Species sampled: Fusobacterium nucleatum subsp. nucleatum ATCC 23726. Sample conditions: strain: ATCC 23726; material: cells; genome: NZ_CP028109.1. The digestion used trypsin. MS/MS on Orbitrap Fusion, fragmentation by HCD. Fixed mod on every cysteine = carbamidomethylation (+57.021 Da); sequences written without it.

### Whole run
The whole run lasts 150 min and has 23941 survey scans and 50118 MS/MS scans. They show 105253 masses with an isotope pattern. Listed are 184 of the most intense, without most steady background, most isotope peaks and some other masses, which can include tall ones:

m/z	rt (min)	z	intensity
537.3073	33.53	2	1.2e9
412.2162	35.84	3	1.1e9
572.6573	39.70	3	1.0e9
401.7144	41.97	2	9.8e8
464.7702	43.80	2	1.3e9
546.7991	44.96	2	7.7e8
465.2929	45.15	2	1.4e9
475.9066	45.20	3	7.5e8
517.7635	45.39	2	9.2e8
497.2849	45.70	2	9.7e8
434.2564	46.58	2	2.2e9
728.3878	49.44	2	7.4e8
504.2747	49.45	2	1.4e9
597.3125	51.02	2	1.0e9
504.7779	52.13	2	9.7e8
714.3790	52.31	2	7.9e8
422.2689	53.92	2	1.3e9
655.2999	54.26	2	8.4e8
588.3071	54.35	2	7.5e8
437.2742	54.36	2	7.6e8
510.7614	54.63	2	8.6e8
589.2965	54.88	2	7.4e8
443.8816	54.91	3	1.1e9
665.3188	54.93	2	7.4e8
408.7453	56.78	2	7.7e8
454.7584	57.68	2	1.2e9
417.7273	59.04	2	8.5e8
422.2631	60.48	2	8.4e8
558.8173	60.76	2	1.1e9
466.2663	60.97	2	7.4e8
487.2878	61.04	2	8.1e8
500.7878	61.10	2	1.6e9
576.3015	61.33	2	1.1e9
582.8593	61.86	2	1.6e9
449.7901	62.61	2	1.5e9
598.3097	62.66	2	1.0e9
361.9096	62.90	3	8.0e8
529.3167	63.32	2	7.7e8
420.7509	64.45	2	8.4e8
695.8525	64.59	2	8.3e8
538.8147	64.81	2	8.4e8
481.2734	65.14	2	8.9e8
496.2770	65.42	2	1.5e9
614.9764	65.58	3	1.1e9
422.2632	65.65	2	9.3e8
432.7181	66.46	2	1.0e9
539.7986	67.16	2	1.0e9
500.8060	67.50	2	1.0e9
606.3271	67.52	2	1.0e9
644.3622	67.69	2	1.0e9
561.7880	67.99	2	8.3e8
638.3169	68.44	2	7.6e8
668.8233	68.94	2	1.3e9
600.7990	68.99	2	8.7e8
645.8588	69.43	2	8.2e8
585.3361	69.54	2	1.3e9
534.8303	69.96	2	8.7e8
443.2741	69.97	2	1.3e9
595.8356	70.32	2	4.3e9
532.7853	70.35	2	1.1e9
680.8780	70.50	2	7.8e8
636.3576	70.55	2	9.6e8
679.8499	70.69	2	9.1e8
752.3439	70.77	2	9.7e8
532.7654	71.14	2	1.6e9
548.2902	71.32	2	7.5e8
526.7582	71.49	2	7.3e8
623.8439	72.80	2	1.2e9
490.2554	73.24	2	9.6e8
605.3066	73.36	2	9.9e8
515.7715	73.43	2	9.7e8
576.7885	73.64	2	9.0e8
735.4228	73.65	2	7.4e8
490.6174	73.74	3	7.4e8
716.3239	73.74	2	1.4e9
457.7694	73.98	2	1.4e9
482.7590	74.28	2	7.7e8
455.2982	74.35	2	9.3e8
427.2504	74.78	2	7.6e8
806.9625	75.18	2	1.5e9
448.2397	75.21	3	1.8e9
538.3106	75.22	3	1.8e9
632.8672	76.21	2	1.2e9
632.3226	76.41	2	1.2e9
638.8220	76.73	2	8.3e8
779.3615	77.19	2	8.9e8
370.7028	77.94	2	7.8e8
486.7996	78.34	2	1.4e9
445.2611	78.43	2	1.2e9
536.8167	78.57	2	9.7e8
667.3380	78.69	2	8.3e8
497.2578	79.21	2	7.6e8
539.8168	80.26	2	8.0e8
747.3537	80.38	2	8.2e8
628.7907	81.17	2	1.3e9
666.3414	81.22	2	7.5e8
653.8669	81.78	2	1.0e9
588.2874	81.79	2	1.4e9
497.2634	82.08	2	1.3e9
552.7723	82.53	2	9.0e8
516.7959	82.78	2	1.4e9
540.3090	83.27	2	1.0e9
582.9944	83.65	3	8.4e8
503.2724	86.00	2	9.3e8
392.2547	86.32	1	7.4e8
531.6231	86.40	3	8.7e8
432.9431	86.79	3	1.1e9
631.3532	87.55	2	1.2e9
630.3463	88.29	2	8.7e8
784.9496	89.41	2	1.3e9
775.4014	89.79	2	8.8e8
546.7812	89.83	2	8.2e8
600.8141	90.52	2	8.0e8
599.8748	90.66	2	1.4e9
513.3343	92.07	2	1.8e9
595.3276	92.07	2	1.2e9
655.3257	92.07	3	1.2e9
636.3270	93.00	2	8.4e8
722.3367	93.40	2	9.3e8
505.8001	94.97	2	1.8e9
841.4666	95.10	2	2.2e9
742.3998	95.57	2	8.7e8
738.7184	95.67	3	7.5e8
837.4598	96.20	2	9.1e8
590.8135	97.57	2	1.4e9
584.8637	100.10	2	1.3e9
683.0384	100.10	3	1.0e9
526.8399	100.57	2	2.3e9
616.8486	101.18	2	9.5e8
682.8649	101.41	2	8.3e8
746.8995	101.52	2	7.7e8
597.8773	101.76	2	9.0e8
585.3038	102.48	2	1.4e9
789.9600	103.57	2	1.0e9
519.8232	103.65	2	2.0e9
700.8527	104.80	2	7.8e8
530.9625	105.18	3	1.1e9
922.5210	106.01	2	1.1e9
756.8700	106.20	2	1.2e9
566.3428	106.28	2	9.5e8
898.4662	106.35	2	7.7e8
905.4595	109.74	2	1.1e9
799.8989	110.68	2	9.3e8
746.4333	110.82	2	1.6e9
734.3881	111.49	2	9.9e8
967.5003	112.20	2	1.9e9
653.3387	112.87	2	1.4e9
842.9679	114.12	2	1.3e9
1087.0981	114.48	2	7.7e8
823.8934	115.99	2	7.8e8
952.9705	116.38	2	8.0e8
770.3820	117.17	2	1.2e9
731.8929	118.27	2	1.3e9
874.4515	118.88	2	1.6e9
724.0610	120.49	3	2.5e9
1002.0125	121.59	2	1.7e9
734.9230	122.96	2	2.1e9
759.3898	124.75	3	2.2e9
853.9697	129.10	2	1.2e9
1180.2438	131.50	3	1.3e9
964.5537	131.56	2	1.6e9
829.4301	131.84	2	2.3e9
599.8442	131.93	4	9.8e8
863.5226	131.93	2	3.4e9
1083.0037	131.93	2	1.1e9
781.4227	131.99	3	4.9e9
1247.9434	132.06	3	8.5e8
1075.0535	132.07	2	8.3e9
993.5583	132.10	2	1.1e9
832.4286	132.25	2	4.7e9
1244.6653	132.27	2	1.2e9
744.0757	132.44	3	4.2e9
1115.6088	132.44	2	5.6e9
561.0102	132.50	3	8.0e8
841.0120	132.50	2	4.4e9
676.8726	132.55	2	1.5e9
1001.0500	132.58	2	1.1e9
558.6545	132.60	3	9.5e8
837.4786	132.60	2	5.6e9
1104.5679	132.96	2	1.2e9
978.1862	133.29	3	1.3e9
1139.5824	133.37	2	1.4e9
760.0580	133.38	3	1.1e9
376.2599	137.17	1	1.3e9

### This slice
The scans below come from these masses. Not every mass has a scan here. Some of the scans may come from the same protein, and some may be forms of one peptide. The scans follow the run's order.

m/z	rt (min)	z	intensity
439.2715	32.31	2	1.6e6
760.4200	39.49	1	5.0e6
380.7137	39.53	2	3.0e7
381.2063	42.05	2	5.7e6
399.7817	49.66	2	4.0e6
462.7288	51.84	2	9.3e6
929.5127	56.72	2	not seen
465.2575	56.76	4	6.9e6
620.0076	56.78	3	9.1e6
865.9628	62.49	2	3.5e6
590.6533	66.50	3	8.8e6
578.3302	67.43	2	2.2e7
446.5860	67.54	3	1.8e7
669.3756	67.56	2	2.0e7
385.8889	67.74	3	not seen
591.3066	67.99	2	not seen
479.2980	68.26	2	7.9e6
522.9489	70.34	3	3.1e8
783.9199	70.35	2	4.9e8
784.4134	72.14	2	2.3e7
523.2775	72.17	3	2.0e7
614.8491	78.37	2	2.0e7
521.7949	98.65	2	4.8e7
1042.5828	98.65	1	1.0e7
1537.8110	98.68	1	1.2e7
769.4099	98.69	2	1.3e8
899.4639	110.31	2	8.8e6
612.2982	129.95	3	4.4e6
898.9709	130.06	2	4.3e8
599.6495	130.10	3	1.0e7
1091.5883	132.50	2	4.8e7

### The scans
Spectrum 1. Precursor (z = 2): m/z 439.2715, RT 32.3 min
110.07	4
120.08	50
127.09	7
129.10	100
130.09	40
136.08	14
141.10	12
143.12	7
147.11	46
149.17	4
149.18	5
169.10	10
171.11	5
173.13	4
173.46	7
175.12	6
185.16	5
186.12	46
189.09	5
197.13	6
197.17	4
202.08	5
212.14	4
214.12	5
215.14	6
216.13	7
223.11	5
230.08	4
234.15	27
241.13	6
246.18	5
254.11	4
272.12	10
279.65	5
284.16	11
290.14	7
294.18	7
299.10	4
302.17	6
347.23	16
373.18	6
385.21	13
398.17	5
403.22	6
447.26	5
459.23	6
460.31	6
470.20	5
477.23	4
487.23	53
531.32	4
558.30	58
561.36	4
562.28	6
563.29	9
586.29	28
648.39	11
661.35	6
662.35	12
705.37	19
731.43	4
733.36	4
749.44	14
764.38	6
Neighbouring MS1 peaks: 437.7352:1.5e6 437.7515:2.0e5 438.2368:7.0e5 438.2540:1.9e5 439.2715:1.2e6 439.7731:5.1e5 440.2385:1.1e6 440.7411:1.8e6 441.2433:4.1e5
Interpreted peaks:
m/z 129.10: y1-H2O
m/z 130.09: y1-NH3
m/z 147.11: y1
m/z 212.14: b2-H2O
m/z 216.13: y2-H2O
m/z 234.15: y2
m/z 272.12: int TST-H2O
m/z 284.16: int STL-H2O
m/z 290.14: int TST
m/z 302.17: int STL
m/z 347.23: y3
m/z 403.22: int TSTL
m/z 460.31: y4
m/z 531.32: b5
m/z 561.36: y5
m/z 648.39: y6
m/z 731.43: b7
m/z 749.44: y7
Best hit: KTSTLLSK
Confidence: 99%
Not ruled out: none
From: Heat-inducible transcription repressor HrcA (hrcA, Q8RH08)
Looks chimeric with: TRDNVFK/2 at m/z 440.24, with y2 294.18, b3 373.18, b4 487.23, b5 586.29, b6 733.36

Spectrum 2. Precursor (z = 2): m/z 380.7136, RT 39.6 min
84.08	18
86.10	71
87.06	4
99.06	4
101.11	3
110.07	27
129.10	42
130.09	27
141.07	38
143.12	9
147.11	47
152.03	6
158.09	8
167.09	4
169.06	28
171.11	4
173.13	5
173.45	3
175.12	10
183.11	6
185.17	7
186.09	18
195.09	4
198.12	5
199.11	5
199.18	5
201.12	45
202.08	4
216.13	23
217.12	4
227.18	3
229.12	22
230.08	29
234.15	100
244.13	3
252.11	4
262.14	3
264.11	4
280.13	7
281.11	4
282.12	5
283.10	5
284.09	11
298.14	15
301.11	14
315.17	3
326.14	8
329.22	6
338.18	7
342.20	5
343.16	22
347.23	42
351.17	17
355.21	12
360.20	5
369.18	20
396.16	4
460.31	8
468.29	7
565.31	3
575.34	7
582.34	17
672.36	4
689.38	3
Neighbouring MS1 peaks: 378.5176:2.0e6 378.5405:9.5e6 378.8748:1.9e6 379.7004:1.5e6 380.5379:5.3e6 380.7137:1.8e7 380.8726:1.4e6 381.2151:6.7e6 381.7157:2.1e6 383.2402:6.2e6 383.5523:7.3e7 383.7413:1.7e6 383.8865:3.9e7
Interpreted peaks:
m/z 84.08: imm K-NH3
m/z 86.10: imm L/I
m/z 87.06: imm N
m/z 101.11: imm K
m/z 129.10: y1-H2O
m/z 130.09: y1-NH3
m/z 147.11: y1
m/z 158.09: a2
m/z 169.06: b2-NH3
m/z 173.13: int LS-CO
m/z 183.11: int LS-H2O
m/z 186.09: b2
m/z 199.18: int IL-CO
m/z 201.12: int LS
m/z 202.08: int ND-CO
m/z 216.13: y2-H2O
m/z 217.12: y2-NH3
m/z 227.18: int IL
m/z 229.12: int DI
m/z 230.08: int ND
m/z 234.15: y2
m/z 283.10: b3-H2O
m/z 284.09: b3-NH3
m/z 301.11: b3
m/z 329.22: y3-H2O
m/z 342.20: int DIL
m/z 343.16: int NDI
m/z 347.23: y3
m/z 460.31: y4
m/z 575.34: y5
m/z 672.36: y6-NH3
m/z 689.38: y6
Best hit: ANDILSK
Confidence: 99%
Not ruled out: none
From: Fructose-bisphosphate aldolase class 1 (fda, Q8RGH3)

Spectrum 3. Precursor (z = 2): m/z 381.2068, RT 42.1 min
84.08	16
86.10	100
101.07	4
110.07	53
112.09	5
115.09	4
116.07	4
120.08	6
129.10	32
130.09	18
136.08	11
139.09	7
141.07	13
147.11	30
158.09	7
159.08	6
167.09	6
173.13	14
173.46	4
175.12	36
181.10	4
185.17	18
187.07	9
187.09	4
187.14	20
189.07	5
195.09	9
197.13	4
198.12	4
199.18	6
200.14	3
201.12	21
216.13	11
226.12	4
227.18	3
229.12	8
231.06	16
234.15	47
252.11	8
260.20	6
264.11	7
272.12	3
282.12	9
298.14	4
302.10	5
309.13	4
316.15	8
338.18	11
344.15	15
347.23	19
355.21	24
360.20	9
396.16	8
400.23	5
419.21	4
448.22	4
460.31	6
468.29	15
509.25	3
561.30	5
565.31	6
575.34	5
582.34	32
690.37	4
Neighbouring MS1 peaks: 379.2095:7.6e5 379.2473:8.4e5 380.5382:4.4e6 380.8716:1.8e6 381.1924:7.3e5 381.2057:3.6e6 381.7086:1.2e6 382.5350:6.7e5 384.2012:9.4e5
Compared with scan 2, this peptide measures about 0.99 Da heavier. Recurring here: scan 2's y1, y2, y3, y4 and y5. Shifted by that mass: that scan's b2 to 187.07, b3 to 302.10, y6 to 690.37.
Interpreted peaks:
m/z 84.08: imm K-NH3
m/z 86.10: imm L/I
m/z 129.10: y1-H2O
m/z 130.09: y1-NH3
m/z 147.11: y1
m/z 159.08: a2
m/z 187.07: b2
m/z 216.13: y2-H2O
m/z 234.15: y2
m/z 302.10: b3
m/z 344.15: int N[Deamidated]DI
m/z 347.23: y3
m/z 460.31: y4
m/z 575.34: y5
m/z 690.37: y6
Best hit: AN[Deamidated]DILSK
Confidence: 99%
Not ruled out: none
From: Fructose-bisphosphate aldolase class 1 (fda, Q8RGH3)

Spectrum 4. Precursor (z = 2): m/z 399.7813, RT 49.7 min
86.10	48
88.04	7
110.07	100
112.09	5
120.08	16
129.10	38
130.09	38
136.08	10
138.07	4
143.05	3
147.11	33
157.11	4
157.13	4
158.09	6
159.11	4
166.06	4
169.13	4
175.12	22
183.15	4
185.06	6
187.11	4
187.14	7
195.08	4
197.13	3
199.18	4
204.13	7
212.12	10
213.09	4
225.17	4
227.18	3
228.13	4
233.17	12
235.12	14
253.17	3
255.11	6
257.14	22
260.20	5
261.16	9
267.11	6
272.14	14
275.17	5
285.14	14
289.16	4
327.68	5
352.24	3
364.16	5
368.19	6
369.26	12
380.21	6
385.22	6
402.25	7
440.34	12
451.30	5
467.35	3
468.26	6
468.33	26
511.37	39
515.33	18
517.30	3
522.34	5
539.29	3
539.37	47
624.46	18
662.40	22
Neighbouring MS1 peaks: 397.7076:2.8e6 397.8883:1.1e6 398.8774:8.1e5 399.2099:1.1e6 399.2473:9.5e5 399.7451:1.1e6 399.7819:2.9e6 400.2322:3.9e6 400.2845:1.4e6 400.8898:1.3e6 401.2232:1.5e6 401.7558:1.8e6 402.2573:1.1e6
Interpreted peaks:
m/z 86.10: imm L/I
m/z 112.09: imm R-NH3
m/z 129.10: y1-H2O
m/z 130.09: y1-NH3
m/z 147.11: y1
m/z 253.17: b2-NH3
m/z 260.20: y2
m/z 352.24: b3-NH3
m/z 369.26: b3
m/z 440.34: a4
m/z 451.30: b4-NH3
m/z 468.33: b4
m/z 511.37: a5
m/z 522.34: b5-NH3
m/z 539.37: b5
Best hit: RIVVAIK
Confidence: 98%
Not ruled out: none
From: cysteine-S-conjugate beta-lyase (malY, D5RBJ3)

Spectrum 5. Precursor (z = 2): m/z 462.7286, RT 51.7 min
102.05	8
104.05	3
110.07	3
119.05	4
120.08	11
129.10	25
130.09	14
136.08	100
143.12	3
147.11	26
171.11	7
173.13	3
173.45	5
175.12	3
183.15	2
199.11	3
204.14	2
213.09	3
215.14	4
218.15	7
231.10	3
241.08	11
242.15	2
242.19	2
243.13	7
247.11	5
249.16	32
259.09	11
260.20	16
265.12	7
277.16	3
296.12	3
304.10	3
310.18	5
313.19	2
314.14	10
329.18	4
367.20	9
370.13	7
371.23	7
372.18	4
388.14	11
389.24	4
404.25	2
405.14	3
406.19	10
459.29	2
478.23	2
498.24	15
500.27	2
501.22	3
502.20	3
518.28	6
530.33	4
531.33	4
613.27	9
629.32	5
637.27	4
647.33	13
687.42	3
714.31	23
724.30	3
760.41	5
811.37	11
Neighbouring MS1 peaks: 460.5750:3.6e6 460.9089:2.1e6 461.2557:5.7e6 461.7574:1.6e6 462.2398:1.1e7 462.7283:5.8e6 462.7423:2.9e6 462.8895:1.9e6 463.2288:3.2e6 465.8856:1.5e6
Interpreted peaks:
m/z 104.05: imm M
m/z 129.10: y1-H2O
m/z 130.09: y1-NH3
m/z 136.08: imm Y
m/z 147.11: y1
m/z 171.11: int PT-CO
m/z 183.15: a2
m/z 199.11: int PT
m/z 296.12: int PTD-H2O
m/z 304.10: int DMG
m/z 310.18: y2
m/z 314.14: int PTD
m/z 367.20: y3
m/z 405.14: int TDMG
m/z 406.19: y7++
m/z 498.24: y4
m/z 502.20: int PTDMG
m/z 613.27: y5
m/z 714.31: y6
m/z 811.37: y7
Best hit: IPTDMGYK
Confidence: 99%
Not ruled out: none
From: Heat-inducible transcription repressor HrcA (hrcA, Q8RH08)

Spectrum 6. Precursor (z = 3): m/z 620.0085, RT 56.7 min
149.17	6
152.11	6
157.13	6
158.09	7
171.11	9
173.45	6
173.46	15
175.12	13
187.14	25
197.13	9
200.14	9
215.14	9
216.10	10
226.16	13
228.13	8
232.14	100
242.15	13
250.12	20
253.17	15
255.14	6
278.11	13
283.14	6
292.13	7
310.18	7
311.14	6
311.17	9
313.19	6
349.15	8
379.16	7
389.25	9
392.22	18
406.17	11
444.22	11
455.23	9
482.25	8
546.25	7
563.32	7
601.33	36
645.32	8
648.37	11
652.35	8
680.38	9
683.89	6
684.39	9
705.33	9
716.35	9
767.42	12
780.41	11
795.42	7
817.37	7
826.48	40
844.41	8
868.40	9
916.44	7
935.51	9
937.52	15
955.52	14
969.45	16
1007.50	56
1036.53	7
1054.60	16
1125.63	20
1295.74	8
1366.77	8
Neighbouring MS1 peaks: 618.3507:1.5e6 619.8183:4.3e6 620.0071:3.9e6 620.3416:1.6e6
Interpreted peaks:
m/z 187.14: a2
m/z 197.13: b2-H2O
m/z 215.14: b2
m/z 242.15: int AGI
m/z 292.13: int YAG
m/z 311.17: b3-H2O
m/z 313.19: int AGIA
m/z 349.15: int NYA
m/z 379.16: int TNY
m/z 389.25: y3
m/z 406.17: int NYAG
m/z 455.23: int KPDN
m/z 563.32: y10++
m/z 601.33: y5
m/z 648.37: y12++
m/z 680.38: int PKPDNK
m/z 683.89: y13++
m/z 684.39: y13++ 13C
m/z 826.48: y7
m/z 937.52: y8-H2O
m/z 955.52: y8
m/z 1054.60: y9
m/z 1125.63: y10
m/z 1295.74: y12
m/z 1366.77: y13
Best hit: LTNYAGIAVEPKPDNKK
Confidence: 99%
Not ruled out: none
From: Heat-inducible transcription repressor HrcA (hrcA, Q8RH08)

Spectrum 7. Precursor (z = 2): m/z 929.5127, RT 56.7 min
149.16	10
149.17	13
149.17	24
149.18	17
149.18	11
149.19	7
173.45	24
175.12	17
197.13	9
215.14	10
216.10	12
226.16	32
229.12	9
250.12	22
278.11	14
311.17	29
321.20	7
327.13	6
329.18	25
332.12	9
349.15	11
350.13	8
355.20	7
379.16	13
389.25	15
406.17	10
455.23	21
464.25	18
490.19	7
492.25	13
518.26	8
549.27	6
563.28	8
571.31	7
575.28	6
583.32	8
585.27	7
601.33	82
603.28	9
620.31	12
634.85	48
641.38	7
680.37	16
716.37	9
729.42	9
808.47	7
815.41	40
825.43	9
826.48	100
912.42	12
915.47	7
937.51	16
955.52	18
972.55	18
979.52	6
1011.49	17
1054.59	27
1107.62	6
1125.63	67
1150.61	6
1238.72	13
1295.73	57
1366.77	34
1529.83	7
Same neutral mass as scan 6, in a different charge state and at about the same time. Recurring here: that scan's y3, y5, y7, y8, y9, y10, y12 and y13.
Interpreted peaks:
m/z 197.13: b2-H2O
m/z 215.14: b2
m/z 216.10: int TN
m/z 226.16: int PK
m/z 229.12: int VE
m/z 250.12: int NY-CO
m/z 278.11: int NY
m/z 311.17: b3-H2O
m/z 327.13: int PDN
m/z 329.18: b3
m/z 349.15: int NYA
m/z 355.20: int EPK
m/z 379.16: int TNY
m/z 389.25: y3
m/z 406.17: int NYAG
m/z 455.23: int KPDN
m/z 464.25: a4
m/z 492.25: b4
m/z 563.28: b5
m/z 583.32: y5-H2O
m/z 601.33: y5
m/z 603.28: b6-NH3
m/z 620.31: b6
m/z 680.37: int PKPDNK
m/z 716.37: b7-NH3
m/z 729.42: y6
m/z 808.47: y7-H2O
m/z 826.48: y7
m/z 937.51: y8-H2O
m/z 955.52: y8
m/z 1054.59: y9
m/z 1107.62: y10-H2O
m/z 1125.63: y10
m/z 1238.72: y11
m/z 1295.73: y12
m/z 1366.77: y13
m/z 1529.83: y14
Best hit: LTNYAGIAVEPKPDNKK
Confidence: 90%
Not ruled out: none
From: Heat-inducible transcription repressor HrcA (hrcA, Q8RH08)

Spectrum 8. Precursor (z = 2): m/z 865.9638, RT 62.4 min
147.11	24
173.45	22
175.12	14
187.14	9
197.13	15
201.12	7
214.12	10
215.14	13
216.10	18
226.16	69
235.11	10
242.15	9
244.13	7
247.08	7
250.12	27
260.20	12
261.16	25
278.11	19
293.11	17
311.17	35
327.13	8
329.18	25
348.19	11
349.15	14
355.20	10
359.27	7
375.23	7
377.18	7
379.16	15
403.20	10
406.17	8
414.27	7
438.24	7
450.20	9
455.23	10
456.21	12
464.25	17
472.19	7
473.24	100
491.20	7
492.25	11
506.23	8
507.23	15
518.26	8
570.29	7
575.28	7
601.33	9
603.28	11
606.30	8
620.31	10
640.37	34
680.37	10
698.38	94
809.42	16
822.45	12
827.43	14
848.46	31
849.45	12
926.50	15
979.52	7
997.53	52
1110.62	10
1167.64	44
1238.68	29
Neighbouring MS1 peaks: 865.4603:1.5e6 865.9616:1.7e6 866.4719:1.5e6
Interpreted peaks:
m/z 147.11: y1
m/z 187.14: a2
m/z 197.13: b2-H2O
m/z 215.14: b2
m/z 216.10: int TN
m/z 226.16: int PK
m/z 235.11: int YA
m/z 242.15: int AGI
m/z 244.13: y2-NH3
m/z 250.12: int NY-CO
m/z 261.16: y2
m/z 278.11: int NY
m/z 311.17: b3-H2O
m/z 327.13: int PDN
m/z 329.18: b3
m/z 349.15: int NYA
m/z 355.20: int EPK
m/z 379.16: int TNY
m/z 406.17: int NYAG
m/z 438.24: int PKPD
m/z 450.20: int TNYA
m/z 455.23: y4-H2O
m/z 456.21: y4-NH3
m/z 464.25: a4
m/z 473.24: y4
m/z 492.25: b4
m/z 601.33: y5
m/z 603.28: b6-NH3
m/z 620.31: b6
m/z 680.37: y6-H2O
m/z 698.38: y6
m/z 809.42: y7-H2O
m/z 827.43: y7
m/z 926.50: y8
m/z 979.52: y9-H2O
m/z 997.53: y9
m/z 1110.62: y10
m/z 1167.64: y11
m/z 1238.68: y12
Best hit: LTNYAGIAVEPKPDNK at M+1
Confidence: 99%
Not ruled out: none
From: Heat-inducible transcription repressor HrcA (hrcA, Q8RH08)

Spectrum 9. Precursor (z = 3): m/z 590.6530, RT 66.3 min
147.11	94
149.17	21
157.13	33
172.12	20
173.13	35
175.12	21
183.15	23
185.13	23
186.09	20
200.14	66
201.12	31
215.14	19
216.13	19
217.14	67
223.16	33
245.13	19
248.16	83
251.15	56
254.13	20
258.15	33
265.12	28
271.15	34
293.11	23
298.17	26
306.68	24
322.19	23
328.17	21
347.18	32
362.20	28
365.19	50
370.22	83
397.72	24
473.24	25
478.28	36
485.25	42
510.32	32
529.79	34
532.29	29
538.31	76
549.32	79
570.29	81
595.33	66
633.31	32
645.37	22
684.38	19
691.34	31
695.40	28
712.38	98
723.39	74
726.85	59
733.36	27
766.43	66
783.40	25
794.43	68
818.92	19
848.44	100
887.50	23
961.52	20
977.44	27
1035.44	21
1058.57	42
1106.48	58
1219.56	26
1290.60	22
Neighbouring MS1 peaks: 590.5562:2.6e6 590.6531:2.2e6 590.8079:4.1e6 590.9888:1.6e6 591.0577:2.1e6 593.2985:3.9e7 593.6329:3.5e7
Interpreted peaks:
m/z 147.11: y1
m/z 200.14: a2
m/z 258.15: y2-H2O
m/z 322.19: int HLA
m/z 347.18: b3-H2O
m/z 365.19: b3
m/z 478.28: b4
m/z 485.25: int HLAY
m/z 529.79: y9++
m/z 532.29: b5-NH3
m/z 549.32: b5
m/z 633.31: y5
m/z 684.38: a6
m/z 712.38: b6
m/z 848.44: y7
m/z 961.52: y8
m/z 1058.57: y9
Best hit: NIHLAYPISKEEVEK
Confidence: 99%
Not ruled out: none
From: Heat-inducible transcription repressor HrcA (hrcA, Q8RH08)

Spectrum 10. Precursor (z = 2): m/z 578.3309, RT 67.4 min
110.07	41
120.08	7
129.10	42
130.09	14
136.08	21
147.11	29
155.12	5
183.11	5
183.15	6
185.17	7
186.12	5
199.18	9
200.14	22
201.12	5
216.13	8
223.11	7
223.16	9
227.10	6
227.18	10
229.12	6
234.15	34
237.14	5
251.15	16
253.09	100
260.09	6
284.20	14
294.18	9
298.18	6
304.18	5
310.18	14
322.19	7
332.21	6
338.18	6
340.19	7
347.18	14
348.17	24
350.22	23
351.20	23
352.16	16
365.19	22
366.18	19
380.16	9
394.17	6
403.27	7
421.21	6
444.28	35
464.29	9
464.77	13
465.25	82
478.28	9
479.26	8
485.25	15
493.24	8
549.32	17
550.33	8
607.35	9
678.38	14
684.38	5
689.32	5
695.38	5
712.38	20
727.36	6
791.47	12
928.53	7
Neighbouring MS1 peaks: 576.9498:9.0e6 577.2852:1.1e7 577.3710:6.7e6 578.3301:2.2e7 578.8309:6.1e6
Relative to scan 9, this peptide measures about 614.29 Da lighter. The peaks in common include scan 9's b3, b4, b5, b6 and y1. Moved by the same mass: scan 9's y7 to 234.15 (y2 here), y9 to 444.28 (y4 here).
Interpreted peaks:
m/z 110.07: imm H
m/z 129.10: y1-H2O
m/z 130.09: y1-NH3
m/z 136.08: imm Y
m/z 147.11: y1
m/z 200.14: a2
m/z 216.13: y2-H2O
m/z 234.15: y2
m/z 298.18: int PIS
m/z 304.18: y5++
m/z 322.19: int HLA
m/z 347.18: b3-H2O
m/z 348.17: b3-NH3
m/z 365.19: b3
m/z 444.28: y4
m/z 464.77: y8++
m/z 478.28: b4
m/z 485.25: int HLAY
m/z 549.32: b5
m/z 607.35: y5
m/z 678.38: y6
m/z 684.38: a6
m/z 712.38: b6
m/z 791.47: y7
m/z 928.53: y8
Best hit: NIHLAYPISK
Confidence: 99%
Not ruled out: none
From: Heat-inducible transcription repressor HrcA (hrcA, Q8RH08)

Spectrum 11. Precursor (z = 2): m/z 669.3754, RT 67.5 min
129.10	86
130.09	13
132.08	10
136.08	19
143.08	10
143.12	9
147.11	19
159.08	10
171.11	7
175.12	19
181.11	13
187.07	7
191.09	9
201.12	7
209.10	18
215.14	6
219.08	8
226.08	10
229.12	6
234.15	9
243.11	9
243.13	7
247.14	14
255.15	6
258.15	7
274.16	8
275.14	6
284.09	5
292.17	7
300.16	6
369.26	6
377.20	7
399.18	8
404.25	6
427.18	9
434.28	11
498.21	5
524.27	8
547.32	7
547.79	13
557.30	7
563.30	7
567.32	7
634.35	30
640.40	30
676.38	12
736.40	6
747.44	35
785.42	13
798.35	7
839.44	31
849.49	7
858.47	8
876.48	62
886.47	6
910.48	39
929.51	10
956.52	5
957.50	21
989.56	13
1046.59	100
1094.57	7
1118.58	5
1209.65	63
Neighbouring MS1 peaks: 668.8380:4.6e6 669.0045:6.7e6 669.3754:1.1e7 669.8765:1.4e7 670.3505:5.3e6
Interpreted peaks:
m/z 136.08: imm Y
m/z 175.12: y1
m/z 274.16: b2-H2O
m/z 275.14: b2-NH3
m/z 292.17: b2
m/z 300.16: int GIE
m/z 547.32: y5
m/z 634.35: y6
m/z 747.44: y7
m/z 858.47: y8-H2O
m/z 876.48: y8
m/z 989.56: y9
m/z 1046.59: y10
m/z 1209.65: y11
Best hit: KYGIELSSATIR
Confidence: 99%
Not ruled out: none
From: Heat-inducible transcription repressor HrcA (hrcA, Q8RH08)

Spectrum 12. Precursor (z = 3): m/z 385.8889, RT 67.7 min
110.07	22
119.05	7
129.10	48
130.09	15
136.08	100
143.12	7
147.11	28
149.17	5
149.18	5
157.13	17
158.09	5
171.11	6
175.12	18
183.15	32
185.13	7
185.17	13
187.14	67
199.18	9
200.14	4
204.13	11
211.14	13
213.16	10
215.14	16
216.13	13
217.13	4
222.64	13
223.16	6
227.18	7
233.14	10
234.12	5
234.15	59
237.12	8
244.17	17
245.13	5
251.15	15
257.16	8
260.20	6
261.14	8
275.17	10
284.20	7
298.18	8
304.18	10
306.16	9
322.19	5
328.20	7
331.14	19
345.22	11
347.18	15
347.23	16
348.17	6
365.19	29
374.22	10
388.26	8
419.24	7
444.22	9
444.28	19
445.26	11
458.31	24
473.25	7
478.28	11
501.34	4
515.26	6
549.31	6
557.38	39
The same neutral mass as scan 10, in a different charge state and at about the same time. Shared peaks include that scan's b3, b4, b5, y1, y2, y4 and y5++.
Interpreted peaks:
m/z 110.07: imm H
m/z 129.10: y1-H2O
m/z 130.09: y1-NH3
m/z 136.08: imm Y
m/z 147.11: y1
m/z 200.14: a2
m/z 216.13: y2-H2O
m/z 222.64: y4++
m/z 234.15: y2
m/z 298.18: int PIS
m/z 304.18: y5++
m/z 322.19: int HLA
m/z 347.18: b3-H2O
m/z 347.23: y3
m/z 348.17: b3-NH3
m/z 365.19: b3
m/z 444.28: y4
m/z 478.28: b4
m/z 549.31: b5
Best hit: NIHLAYPISK
Confidence: 99%
Not ruled out: none
From: Heat-inducible transcription repressor HrcA (hrcA, Q8RH08)

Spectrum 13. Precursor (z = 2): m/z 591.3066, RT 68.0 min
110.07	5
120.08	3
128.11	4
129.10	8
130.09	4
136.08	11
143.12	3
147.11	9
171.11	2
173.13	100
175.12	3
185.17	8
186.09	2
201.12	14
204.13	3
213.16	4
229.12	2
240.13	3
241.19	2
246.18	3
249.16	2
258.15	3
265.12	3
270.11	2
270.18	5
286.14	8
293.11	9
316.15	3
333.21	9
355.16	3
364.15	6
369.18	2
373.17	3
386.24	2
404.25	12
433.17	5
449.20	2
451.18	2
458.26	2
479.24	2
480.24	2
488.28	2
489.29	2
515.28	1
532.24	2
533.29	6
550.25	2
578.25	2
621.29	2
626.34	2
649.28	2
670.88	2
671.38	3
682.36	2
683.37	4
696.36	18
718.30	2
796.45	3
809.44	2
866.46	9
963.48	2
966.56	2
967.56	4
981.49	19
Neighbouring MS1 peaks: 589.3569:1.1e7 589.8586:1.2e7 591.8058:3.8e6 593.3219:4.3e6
Interpreted peaks:
m/z 129.10: y1-H2O
m/z 130.09: y1-NH3
m/z 136.08: imm Y
m/z 143.12: int GI-CO
m/z 147.11: y1
m/z 171.11: int GI
m/z 173.13: a2
m/z 201.12: b2
m/z 229.12: int ID
m/z 246.18: y2
m/z 258.15: y5-H2O++
m/z 265.12: int YE-CO
m/z 286.14: int IDG
m/z 293.11: int YE
m/z 316.15: b3
m/z 333.21: y3
m/z 355.16: b4-H2O
m/z 364.15: int YEA
m/z 373.17: b4
m/z 386.24: y4-H2O
m/z 404.25: y4
m/z 449.20: int DGIY
m/z 451.18: int YEAS
m/z 515.28: y5-H2O
m/z 533.29: y5
m/z 696.36: y6
m/z 809.44: y7
m/z 866.46: y8
m/z 963.48: y9-H2O
m/z 981.49: y9
Best hit: SIDGIYEASVK
Confidence: 99%
Not ruled out: none
From: Fructose-bisphosphate aldolase class 1 (fda, Q8RGH3)

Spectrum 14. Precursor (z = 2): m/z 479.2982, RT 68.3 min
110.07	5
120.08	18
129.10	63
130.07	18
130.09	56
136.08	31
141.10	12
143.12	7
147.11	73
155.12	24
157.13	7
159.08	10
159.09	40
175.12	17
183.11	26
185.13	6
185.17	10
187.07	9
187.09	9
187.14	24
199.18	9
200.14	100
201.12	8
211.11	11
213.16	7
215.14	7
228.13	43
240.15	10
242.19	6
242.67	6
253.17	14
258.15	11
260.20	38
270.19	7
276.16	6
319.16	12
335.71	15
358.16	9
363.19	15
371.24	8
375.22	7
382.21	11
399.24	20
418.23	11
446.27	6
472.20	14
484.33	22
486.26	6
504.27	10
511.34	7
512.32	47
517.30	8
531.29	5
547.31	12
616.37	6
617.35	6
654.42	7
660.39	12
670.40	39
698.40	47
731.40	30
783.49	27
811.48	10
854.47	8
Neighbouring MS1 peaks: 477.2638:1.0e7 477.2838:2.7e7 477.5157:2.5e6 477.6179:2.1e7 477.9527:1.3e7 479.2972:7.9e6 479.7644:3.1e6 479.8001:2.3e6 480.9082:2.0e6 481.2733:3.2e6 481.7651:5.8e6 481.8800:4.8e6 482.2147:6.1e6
Interpreted peaks:
m/z 129.10: y1-H2O
m/z 130.09: y1-NH3
m/z 147.11: y1
m/z 159.09: imm W
m/z 242.19: y2-H2O
m/z 253.17: b2-NH3
m/z 260.20: y2
m/z 270.19: b2
m/z 371.24: a3
m/z 382.21: b3-NH3
m/z 399.24: b3
m/z 446.27: y3
m/z 484.33: a4
m/z 512.32: b4
m/z 670.40: a5
m/z 698.40: b5
m/z 783.49: a6
m/z 811.48: b6
Best hit: LREIWLK
Confidence: 95%
Not ruled out: none
From: cysteine-S-conjugate beta-lyase (malY, D5RBJ3)

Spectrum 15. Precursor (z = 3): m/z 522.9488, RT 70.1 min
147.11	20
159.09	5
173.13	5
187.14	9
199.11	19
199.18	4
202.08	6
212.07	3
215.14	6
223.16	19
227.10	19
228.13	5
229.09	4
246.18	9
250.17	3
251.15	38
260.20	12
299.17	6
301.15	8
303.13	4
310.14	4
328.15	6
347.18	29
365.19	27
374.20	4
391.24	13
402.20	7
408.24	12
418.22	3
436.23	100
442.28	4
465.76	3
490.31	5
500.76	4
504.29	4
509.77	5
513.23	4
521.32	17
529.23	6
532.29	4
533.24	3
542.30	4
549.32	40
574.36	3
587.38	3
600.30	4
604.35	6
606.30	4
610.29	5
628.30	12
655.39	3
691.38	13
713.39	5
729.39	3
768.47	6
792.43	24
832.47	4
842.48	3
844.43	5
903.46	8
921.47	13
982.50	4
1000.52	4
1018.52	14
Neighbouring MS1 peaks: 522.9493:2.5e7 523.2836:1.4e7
Interpreted peaks:
m/z 147.11: y1
m/z 199.11: int PE-CO
m/z 202.08: int SN
m/z 223.16: a2
m/z 227.10: int PE
m/z 228.13: int LN
m/z 251.15: b2
m/z 260.20: y2
m/z 299.17: int LNA
m/z 301.15: int SNV
m/z 303.13: int TSN
m/z 310.14: int PET-H2O
m/z 328.15: int PET
m/z 347.18: b3-H2O
m/z 365.19: b3
m/z 391.24: y3
m/z 402.20: int TSNV
m/z 408.24: a4
m/z 418.22: b4-H2O
m/z 436.23: b4
m/z 490.31: y4
m/z 500.76: y9-H2O++
m/z 509.77: y9++
m/z 521.32: a5
m/z 529.23: int PETSN
m/z 532.29: b5-NH3
m/z 549.32: b5
m/z 604.35: y5
m/z 628.30: int PETSNV
m/z 691.38: y6
m/z 792.43: y7
m/z 903.46: y8-H2O
m/z 921.47: y8
m/z 1000.52: y9-H2O
m/z 1018.52: y9
Best hit: HLNALPETSNVMLK
Confidence: 99%
Not ruled out: none
From: Fructose-bisphosphate aldolase class 1 (fda, Q8RGH3)

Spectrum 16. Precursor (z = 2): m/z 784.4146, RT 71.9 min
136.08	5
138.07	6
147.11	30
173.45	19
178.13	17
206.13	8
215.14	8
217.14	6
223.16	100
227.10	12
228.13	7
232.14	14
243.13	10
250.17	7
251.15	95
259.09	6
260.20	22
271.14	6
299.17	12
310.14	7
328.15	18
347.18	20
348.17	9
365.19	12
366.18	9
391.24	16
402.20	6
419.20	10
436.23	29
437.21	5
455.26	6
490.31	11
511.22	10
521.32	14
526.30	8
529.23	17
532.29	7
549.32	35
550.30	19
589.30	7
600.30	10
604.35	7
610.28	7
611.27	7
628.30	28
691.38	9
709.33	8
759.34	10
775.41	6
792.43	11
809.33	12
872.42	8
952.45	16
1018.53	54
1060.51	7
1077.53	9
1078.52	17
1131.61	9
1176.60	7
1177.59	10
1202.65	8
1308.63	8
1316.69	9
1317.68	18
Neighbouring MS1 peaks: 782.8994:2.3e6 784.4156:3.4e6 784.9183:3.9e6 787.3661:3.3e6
Relative to scan 15, this peptide measures about 0.99 Da heavier. Recurring here: that scan's y1, y2, y3, y4, y5, y6, y7 and y9. Moved by the same mass: scan 15's b3 to 366.18, b4 to 437.21, b5 to 550.30.
Interpreted peaks:
m/z 147.11: y1
m/z 223.16: a2
m/z 227.10: int PE
m/z 251.15: b2
m/z 260.20: y2
m/z 310.14: int PET-H2O
m/z 328.15: int PET
m/z 348.17: b3-H2O
m/z 366.18: b3
m/z 391.24: y3
m/z 402.20: int TSNV
m/z 419.20: b4-H2O
m/z 437.21: b4
m/z 490.31: y4
m/z 529.23: int PETSN
m/z 532.29: b5-H2O
m/z 550.30: b5
m/z 589.30: b11++
m/z 604.35: y5
m/z 628.30: int PETSNV
m/z 691.38: y6
m/z 775.41: p-H2O++
m/z 792.43: y7
m/z 1018.53: y9
m/z 1060.51: b10-H2O
m/z 1078.52: b10
m/z 1131.61: y10
m/z 1177.59: b11
m/z 1202.65: y11
m/z 1308.63: b12
m/z 1317.68: y12
Best hit: HLN[Deamidated]ALPETSNVMLK
Confidence: 85%
Not ruled out: HLNALPETSNVMLK at M+1, probability 10%
The 1 Da shift has two readings: isotope or deamidation.
From: Fructose-bisphosphate aldolase class 1 (fda, Q8RGH3)

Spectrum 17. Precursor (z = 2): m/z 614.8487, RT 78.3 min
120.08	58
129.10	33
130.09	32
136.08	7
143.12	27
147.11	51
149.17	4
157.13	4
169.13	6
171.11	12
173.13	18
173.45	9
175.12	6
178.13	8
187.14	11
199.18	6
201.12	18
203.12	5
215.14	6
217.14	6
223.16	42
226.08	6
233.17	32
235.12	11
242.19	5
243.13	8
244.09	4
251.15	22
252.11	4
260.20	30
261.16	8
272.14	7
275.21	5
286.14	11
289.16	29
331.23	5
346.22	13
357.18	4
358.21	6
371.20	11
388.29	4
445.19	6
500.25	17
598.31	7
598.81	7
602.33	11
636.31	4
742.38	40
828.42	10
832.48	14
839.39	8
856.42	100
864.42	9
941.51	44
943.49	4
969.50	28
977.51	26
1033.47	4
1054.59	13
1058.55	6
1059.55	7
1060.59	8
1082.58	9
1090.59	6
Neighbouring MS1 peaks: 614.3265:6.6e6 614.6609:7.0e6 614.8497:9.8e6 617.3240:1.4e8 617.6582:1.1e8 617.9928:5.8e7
Interpreted peaks:
m/z 129.10: y1-H2O
m/z 130.09: y1-NH3
m/z 147.11: y1
m/z 242.19: y2-H2O
m/z 260.20: y2
m/z 357.18: int LEN
m/z 371.20: b3
m/z 500.25: b4
m/z 742.38: b6
m/z 828.42: a7
m/z 839.39: b7-NH3
m/z 856.42: b7
m/z 941.51: a8
m/z 969.50: b8
m/z 1054.59: a9
m/z 1082.58: b9
Best hit: RVDELENILK
Confidence: 99%
Not ruled out: none
From: Heat-inducible transcription repressor HrcA (hrcA, Q8RH08)

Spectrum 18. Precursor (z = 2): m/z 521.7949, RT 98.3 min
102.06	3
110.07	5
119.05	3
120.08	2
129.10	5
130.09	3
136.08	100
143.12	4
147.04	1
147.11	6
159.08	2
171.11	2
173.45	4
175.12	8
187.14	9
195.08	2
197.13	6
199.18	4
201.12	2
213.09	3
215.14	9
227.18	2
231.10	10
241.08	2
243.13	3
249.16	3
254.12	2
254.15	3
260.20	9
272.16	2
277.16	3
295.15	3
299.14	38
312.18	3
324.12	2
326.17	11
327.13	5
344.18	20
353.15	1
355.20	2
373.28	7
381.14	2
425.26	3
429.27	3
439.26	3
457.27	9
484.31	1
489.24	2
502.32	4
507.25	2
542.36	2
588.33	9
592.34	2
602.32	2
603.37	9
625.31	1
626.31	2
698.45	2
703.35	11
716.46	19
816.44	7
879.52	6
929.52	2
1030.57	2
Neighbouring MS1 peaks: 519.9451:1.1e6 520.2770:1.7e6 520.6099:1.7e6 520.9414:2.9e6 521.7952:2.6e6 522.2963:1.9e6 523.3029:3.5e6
Interpreted peaks:
m/z 102.06: imm E
m/z 129.10: y1-H2O
m/z 130.09: y1-NH3
m/z 136.08: imm Y
m/z 147.11: y1
m/z 187.14: int LT-CO
m/z 197.13: int LT-H2O
m/z 199.18: int LL-CO
m/z 213.09: int TE-H2O
m/z 215.14: int LT
m/z 227.18: int LL
m/z 231.10: int TE
m/z 243.13: int EL
m/z 249.16: int YL-CO
m/z 260.20: y2
m/z 277.16: int YL
m/z 299.14: a2
m/z 326.17: int LTE-H2O
m/z 327.13: b2
m/z 344.18: int LTE
m/z 373.28: y3
m/z 457.27: int LTEL
m/z 484.31: y4-H2O
m/z 502.32: y4
m/z 507.25: int YLTE
m/z 603.37: y5
m/z 698.45: y6-H2O
m/z 716.46: y6
m/z 879.52: y7
Best hit: YYLTELLK
Confidence: 99%
Not ruled out: none
From: Heat-inducible transcription repressor HrcA (hrcA, Q8RH08)
Looks chimeric with: EETGLTLIDYIHR/3 at m/z 520.61, with y1 175.12, y2 312.18, y3 425.26, y4 588.33, y5 703.35, y6 816.44, y7 929.52, y8 1030.57

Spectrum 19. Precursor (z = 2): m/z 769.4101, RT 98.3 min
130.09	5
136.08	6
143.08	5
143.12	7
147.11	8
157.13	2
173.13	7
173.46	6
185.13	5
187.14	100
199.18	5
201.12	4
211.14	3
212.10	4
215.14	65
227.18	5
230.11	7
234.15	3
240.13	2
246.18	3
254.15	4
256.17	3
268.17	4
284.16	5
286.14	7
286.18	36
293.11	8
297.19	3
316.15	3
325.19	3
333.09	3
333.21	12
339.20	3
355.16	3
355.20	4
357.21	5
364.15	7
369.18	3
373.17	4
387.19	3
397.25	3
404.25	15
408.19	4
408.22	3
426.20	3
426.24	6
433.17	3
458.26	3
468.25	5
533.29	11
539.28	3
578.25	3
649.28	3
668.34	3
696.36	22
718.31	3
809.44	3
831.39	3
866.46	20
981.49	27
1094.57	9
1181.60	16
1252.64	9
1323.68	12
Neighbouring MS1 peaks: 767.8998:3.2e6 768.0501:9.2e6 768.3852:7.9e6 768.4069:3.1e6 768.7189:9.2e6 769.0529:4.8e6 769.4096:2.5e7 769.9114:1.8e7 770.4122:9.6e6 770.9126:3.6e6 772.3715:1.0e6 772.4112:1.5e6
Against scan 13, the neutral mass is about 356.21 Da heavier. The peaks in common include scan 13's y2, y3, y4, y5, y6, y7, y8 and y9.
Interpreted peaks:
m/z 130.09: y1-NH3
m/z 136.08: imm Y
m/z 143.08: int AA
m/z 147.11: y1
m/z 157.13: int LA-CO
m/z 173.13: int SI-CO
m/z 185.13: int LA
m/z 187.14: a2
m/z 201.12: int SI
m/z 212.10: int AAS-H2O
m/z 215.14: b2
m/z 230.11: int AAS
m/z 246.18: y2
m/z 256.17: int LAA
m/z 268.17: b3-H2O
m/z 286.14: int IDG
m/z 286.18: b3
m/z 293.11: int YE
m/z 316.15: int SID
m/z 333.21: y3
m/z 339.20: b4-H2O
m/z 357.21: b4
m/z 364.15: int YEA
m/z 373.17: int SIDG
m/z 387.19: int ASID
m/z 404.25: y4
m/z 426.24: b5-H2O
m/z 533.29: y5
m/z 696.36: y6
m/z 809.44: y7
m/z 866.46: y8
m/z 981.49: y9
m/z 1094.57: y10
m/z 1181.60: y11
m/z 1252.64: y12
m/z 1323.68: y13
Best hit: TLAASIDGIYEASVK
Confidence: 99%
Not ruled out: none
From: Fructose-bisphosphate aldolase class 1 (fda, Q8RGH3)

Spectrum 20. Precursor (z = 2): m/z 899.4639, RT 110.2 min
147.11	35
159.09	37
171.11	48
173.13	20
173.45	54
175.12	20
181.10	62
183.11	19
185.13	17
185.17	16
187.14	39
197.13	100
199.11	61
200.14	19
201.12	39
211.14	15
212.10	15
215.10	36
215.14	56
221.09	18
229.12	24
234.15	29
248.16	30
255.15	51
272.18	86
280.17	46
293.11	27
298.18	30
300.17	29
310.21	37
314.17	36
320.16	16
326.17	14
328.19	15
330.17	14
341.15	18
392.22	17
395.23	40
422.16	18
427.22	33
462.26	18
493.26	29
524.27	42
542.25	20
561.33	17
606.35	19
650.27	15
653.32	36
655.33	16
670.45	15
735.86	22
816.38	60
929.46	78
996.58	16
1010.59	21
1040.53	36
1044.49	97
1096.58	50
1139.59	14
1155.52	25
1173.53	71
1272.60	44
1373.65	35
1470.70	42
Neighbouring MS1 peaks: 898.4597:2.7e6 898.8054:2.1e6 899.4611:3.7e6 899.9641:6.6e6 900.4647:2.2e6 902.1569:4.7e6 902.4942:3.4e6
Interpreted peaks:
m/z 147.11: y1
m/z 171.11: int PT-CO
m/z 173.13: int TV-CO
m/z 181.10: int PT-H2O
m/z 183.11: int TV-H2O
m/z 187.14: a2
m/z 197.13: b2-H2O
m/z 199.11: int PT
m/z 201.12: int TV
m/z 211.14: int LP
m/z 215.14: b2
m/z 229.12: int VE
m/z 248.16: y2
m/z 280.17: int PTV-H2O
m/z 293.11: int YE
m/z 298.18: int PTV
m/z 310.21: b3-H2O
m/z 330.17: int TVE
m/z 395.23: y3
m/z 422.16: int YEE
m/z 427.22: int PTVE
m/z 524.27: y4
m/z 542.25: int PTVEN[Deamidated]
m/z 653.32: y5
m/z 655.33: int PTVEN[Deamidated]L
m/z 735.86: y12++
m/z 816.38: y6
m/z 929.46: y7
m/z 1044.49: y8
m/z 1155.52: y9-H2O
m/z 1173.53: y9
m/z 1272.60: y10
m/z 1373.65: y11
m/z 1470.70: y12
Best hit: LTLPTVEN[Deamidated]LYEEFTK
Confidence: 99%
Not ruled out: none
From: Fructose-bisphosphate aldolase class 1 (fda, Q8RGH3)

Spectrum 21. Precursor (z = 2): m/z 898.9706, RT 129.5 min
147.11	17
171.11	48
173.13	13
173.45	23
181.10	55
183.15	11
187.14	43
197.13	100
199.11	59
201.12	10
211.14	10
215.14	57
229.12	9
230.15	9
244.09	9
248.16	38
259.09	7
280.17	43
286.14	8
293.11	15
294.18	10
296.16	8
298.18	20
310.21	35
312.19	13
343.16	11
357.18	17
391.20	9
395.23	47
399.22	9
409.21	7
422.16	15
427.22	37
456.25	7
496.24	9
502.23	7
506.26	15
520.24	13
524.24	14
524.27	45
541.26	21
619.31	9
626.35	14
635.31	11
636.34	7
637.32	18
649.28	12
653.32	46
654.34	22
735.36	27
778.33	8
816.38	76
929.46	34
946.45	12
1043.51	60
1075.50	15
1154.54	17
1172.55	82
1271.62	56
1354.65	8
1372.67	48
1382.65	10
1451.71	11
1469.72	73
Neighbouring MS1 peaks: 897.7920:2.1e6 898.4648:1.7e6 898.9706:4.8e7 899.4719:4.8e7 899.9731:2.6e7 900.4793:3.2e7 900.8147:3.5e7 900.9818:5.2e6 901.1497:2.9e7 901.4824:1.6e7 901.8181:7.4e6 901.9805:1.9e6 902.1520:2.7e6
Against scan 20, the neutral mass is about 0.99 Da lighter. Recurring here: scan 20's b2, y1, y2, y3, y4, y5, y6 and y7. Shifted by that mass: that scan's y8 to 1043.51, y9 to 1172.55, y10 to 1271.62, y11 to 1372.67, y12 to 1469.72.
Interpreted peaks:
m/z 147.11: y1
m/z 171.11: int PT-CO
m/z 173.13: int TV-CO
m/z 181.10: int PT-H2O
m/z 183.15: int LP-CO
m/z 187.14: a2
m/z 197.13: b2-H2O
m/z 199.11: int PT
m/z 201.12: int TV
m/z 211.14: int LP
m/z 215.14: b2
m/z 229.12: int VE
m/z 230.15: y2-H2O
m/z 244.09: int EN
m/z 248.16: y2
m/z 259.09: int EE
m/z 280.17: int PTV-H2O
m/z 293.11: int YE
m/z 294.18: int TLP-H2O
m/z 298.18: int PTV
m/z 310.21: b3-H2O
m/z 312.19: int TLP
m/z 343.16: int VEN
m/z 357.18: int ENL
m/z 391.20: int NLY
m/z 395.23: y3
m/z 422.16: int YEE
m/z 427.22: int PTVE
m/z 456.25: int VENL
m/z 506.26: y4-H2O
m/z 520.24: int ENLY
m/z 524.27: y4
m/z 541.26: int PTVEN
m/z 635.31: y5-H2O
m/z 653.32: y5
m/z 654.34: int PTVENL
m/z 735.36: y12++
m/z 816.38: y6
m/z 929.46: y7
m/z 1043.51: y8
m/z 1154.54: y9-H2O
m/z 1172.55: y9
m/z 1271.62: y10
m/z 1354.65: y11-H2O
m/z 1372.67: y11
m/z 1451.71: y12-H2O
m/z 1469.72: y12
Best hit: LTLPTVENLYEEFTK
Confidence: 99%
Not ruled out: none
From: Fructose-bisphosphate aldolase class 1 (fda, Q8RGH3)

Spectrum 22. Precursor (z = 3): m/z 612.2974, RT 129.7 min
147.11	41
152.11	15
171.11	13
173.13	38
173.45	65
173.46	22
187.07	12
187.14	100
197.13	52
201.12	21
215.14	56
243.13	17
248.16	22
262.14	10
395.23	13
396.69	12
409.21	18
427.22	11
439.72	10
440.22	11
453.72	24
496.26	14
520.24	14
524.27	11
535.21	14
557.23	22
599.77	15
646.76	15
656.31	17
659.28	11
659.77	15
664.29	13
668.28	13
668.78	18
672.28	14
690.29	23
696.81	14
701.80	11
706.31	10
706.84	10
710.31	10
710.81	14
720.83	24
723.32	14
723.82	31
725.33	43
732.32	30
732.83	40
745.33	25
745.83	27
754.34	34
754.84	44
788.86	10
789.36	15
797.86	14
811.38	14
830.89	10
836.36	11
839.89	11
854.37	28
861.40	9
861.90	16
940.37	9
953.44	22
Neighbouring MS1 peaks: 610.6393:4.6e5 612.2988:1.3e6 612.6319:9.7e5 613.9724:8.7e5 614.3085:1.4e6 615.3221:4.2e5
Relative to scan 21, the neutral mass is about 37.94 Da heavier. Shared peaks include that scan's b2, y1, y2, y3 and y4. Shifted by that mass, divided by the ion's charge: that scan's y12++ to 754.34.
Interpreted peaks:
m/z 147.11: y1
m/z 187.14: a2
m/z 197.13: b2-H2O
m/z 215.14: b2
m/z 248.16: y2
m/z 395.23: y3
m/z 520.24: int NLYE
m/z 524.27: y4
m/z 696.81: y11-H2O++
m/z 745.33: y12-H2O++
m/z 745.83: y12-H2O++ 13C
m/z 754.34: y12++
m/z 754.84: y12++ 13C
m/z 861.40: y14++
m/z 861.90: y14++ 13C
Best hit: LTLPTVENLYEEFTK, carrying a calcium ion in place of two protons (+37.947 Da) at an undetermined site
Confidence: 90%
Not ruled out: none
From: Fructose-bisphosphate aldolase class 1 (fda, Q8RGH3)

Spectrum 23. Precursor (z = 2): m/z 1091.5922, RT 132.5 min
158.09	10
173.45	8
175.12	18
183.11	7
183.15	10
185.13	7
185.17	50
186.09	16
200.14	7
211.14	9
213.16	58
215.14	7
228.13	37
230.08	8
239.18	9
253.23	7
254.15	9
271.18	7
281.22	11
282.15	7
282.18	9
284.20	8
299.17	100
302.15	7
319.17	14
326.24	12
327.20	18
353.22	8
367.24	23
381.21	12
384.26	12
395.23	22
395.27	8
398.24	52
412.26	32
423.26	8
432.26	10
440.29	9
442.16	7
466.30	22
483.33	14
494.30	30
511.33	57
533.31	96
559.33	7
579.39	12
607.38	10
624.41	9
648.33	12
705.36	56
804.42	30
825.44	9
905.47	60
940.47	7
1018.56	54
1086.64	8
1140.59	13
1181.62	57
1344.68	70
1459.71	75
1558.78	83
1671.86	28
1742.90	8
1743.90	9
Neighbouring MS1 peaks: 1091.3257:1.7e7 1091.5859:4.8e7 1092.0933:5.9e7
Interpreted peaks:
m/z 158.09: y1-NH3
m/z 175.12: y1
m/z 185.13: int AI
m/z 185.17: a2
m/z 186.09: int NA
m/z 200.14: int LN-CO
m/z 213.16: b2
m/z 215.14: int LT
m/z 228.13: int LN
m/z 284.20: int AIV
m/z 299.17: int LNA
m/z 302.15: y3-NH3
m/z 319.17: y3
m/z 326.24: b3
m/z 327.20: int VLN
m/z 398.24: int VLNA
m/z 412.26: int LNAI
m/z 423.26: b4-NH3
m/z 432.26: y4
m/z 440.29: b4
m/z 442.16: int DYY
m/z 483.33: a5
m/z 494.30: b5-NH3
m/z 511.33: b5
m/z 533.31: y5
m/z 607.38: b6-NH3
m/z 624.41: b6
m/z 648.33: y6
m/z 705.36: y7
m/z 804.42: y8
m/z 905.47: y9
m/z 1018.56: y10
m/z 1181.62: y11
m/z 1344.68: y12
m/z 1459.71: y13
m/z 1558.78: y14
m/z 1671.86: y15
m/z 1742.90: y16
m/z 1743.90: y16 13C
Best hit: LVLNAIVDYYLTVGDTIGSR
Confidence: 99%
Not ruled out: none
From: Heat-inducible transcription repressor HrcA (hrcA, Q8RH08)

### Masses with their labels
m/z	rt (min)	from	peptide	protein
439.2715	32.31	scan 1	KTSTLLSK	hrcA
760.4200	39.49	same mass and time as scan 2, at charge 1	ANDILSK	fda
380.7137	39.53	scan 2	ANDILSK	fda
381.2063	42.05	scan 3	AN[Deamidated]DILSK	fda
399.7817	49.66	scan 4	RIVVAIK	malY
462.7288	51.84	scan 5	IPTDMGYK	hrcA
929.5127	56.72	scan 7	LTNYAGIAVEPKPDNKK	hrcA
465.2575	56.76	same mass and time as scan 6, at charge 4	LTNYAGIAVEPKPDNKK	hrcA
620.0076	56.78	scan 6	LTNYAGIAVEPKPDNKK	hrcA
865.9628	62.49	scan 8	LTNYAGIAVEPKPDNK at M+1	hrcA
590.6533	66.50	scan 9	NIHLAYPISKEEVEK	hrcA
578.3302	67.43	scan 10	NIHLAYPISK	hrcA
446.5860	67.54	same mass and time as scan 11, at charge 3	KYGIELSSATIR	hrcA
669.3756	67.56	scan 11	KYGIELSSATIR	hrcA
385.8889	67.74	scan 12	NIHLAYPISK	hrcA
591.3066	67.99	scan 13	SIDGIYEASVK	fda
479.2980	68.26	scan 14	LREIWLK	malY
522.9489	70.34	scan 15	HLNALPETSNVMLK	fda
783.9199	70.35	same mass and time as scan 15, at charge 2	HLNALPETSNVMLK	fda
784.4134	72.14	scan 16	HLN[Deamidated]ALPETSNVMLK	fda
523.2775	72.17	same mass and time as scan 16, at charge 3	HLN[Deamidated]ALPETSNVMLK	fda
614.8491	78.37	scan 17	RVDELENILK	hrcA
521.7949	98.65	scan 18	YYLTELLK	hrcA
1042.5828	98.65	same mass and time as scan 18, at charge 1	YYLTELLK	hrcA
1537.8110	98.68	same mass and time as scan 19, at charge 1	TLAASIDGIYEASVK	fda
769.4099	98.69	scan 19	TLAASIDGIYEASVK	fda
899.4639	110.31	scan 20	LTLPTVEN[Deamidated]LYEEFTK	fda
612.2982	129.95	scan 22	LTLPTVENLYEEFTK with a calcium ion in place of two protons (+37.947 Da) (unlocalised)	fda
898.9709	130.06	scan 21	LTLPTVENLYEEFTK	fda
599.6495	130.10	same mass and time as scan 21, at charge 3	LTLPTVENLYEEFTK	fda
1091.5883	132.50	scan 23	LVLNAIVDYYLTVGDTIGSR	hrcA

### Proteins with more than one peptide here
- Scans 1, 5, 6, 7, 8, 9, 10, 11, 12, 17, 18 and 23: 10 peptides of Heat-inducible transcription repressor HrcA (hrcA, Q8RH08). These scans cover residues 20-39, 44-55, 77-92, 111-145 and 174-188 of its 351 residues.
- Scans 2, 3, 13, 15, 16, 19, 20, 21 and 22: 5 peptides of Fructose-bisphosphate aldolase class 1 (fda, Q8RGH3). These scans cover residues 200-228, 247-253 and 281-295 of its 295 residues.
- Scans 4 and 14: 2 peptides of cysteine-S-conjugate beta-lyase (malY, D5RBJ3). These scans cover residues 256-262 and 384-390 of its 398 residues.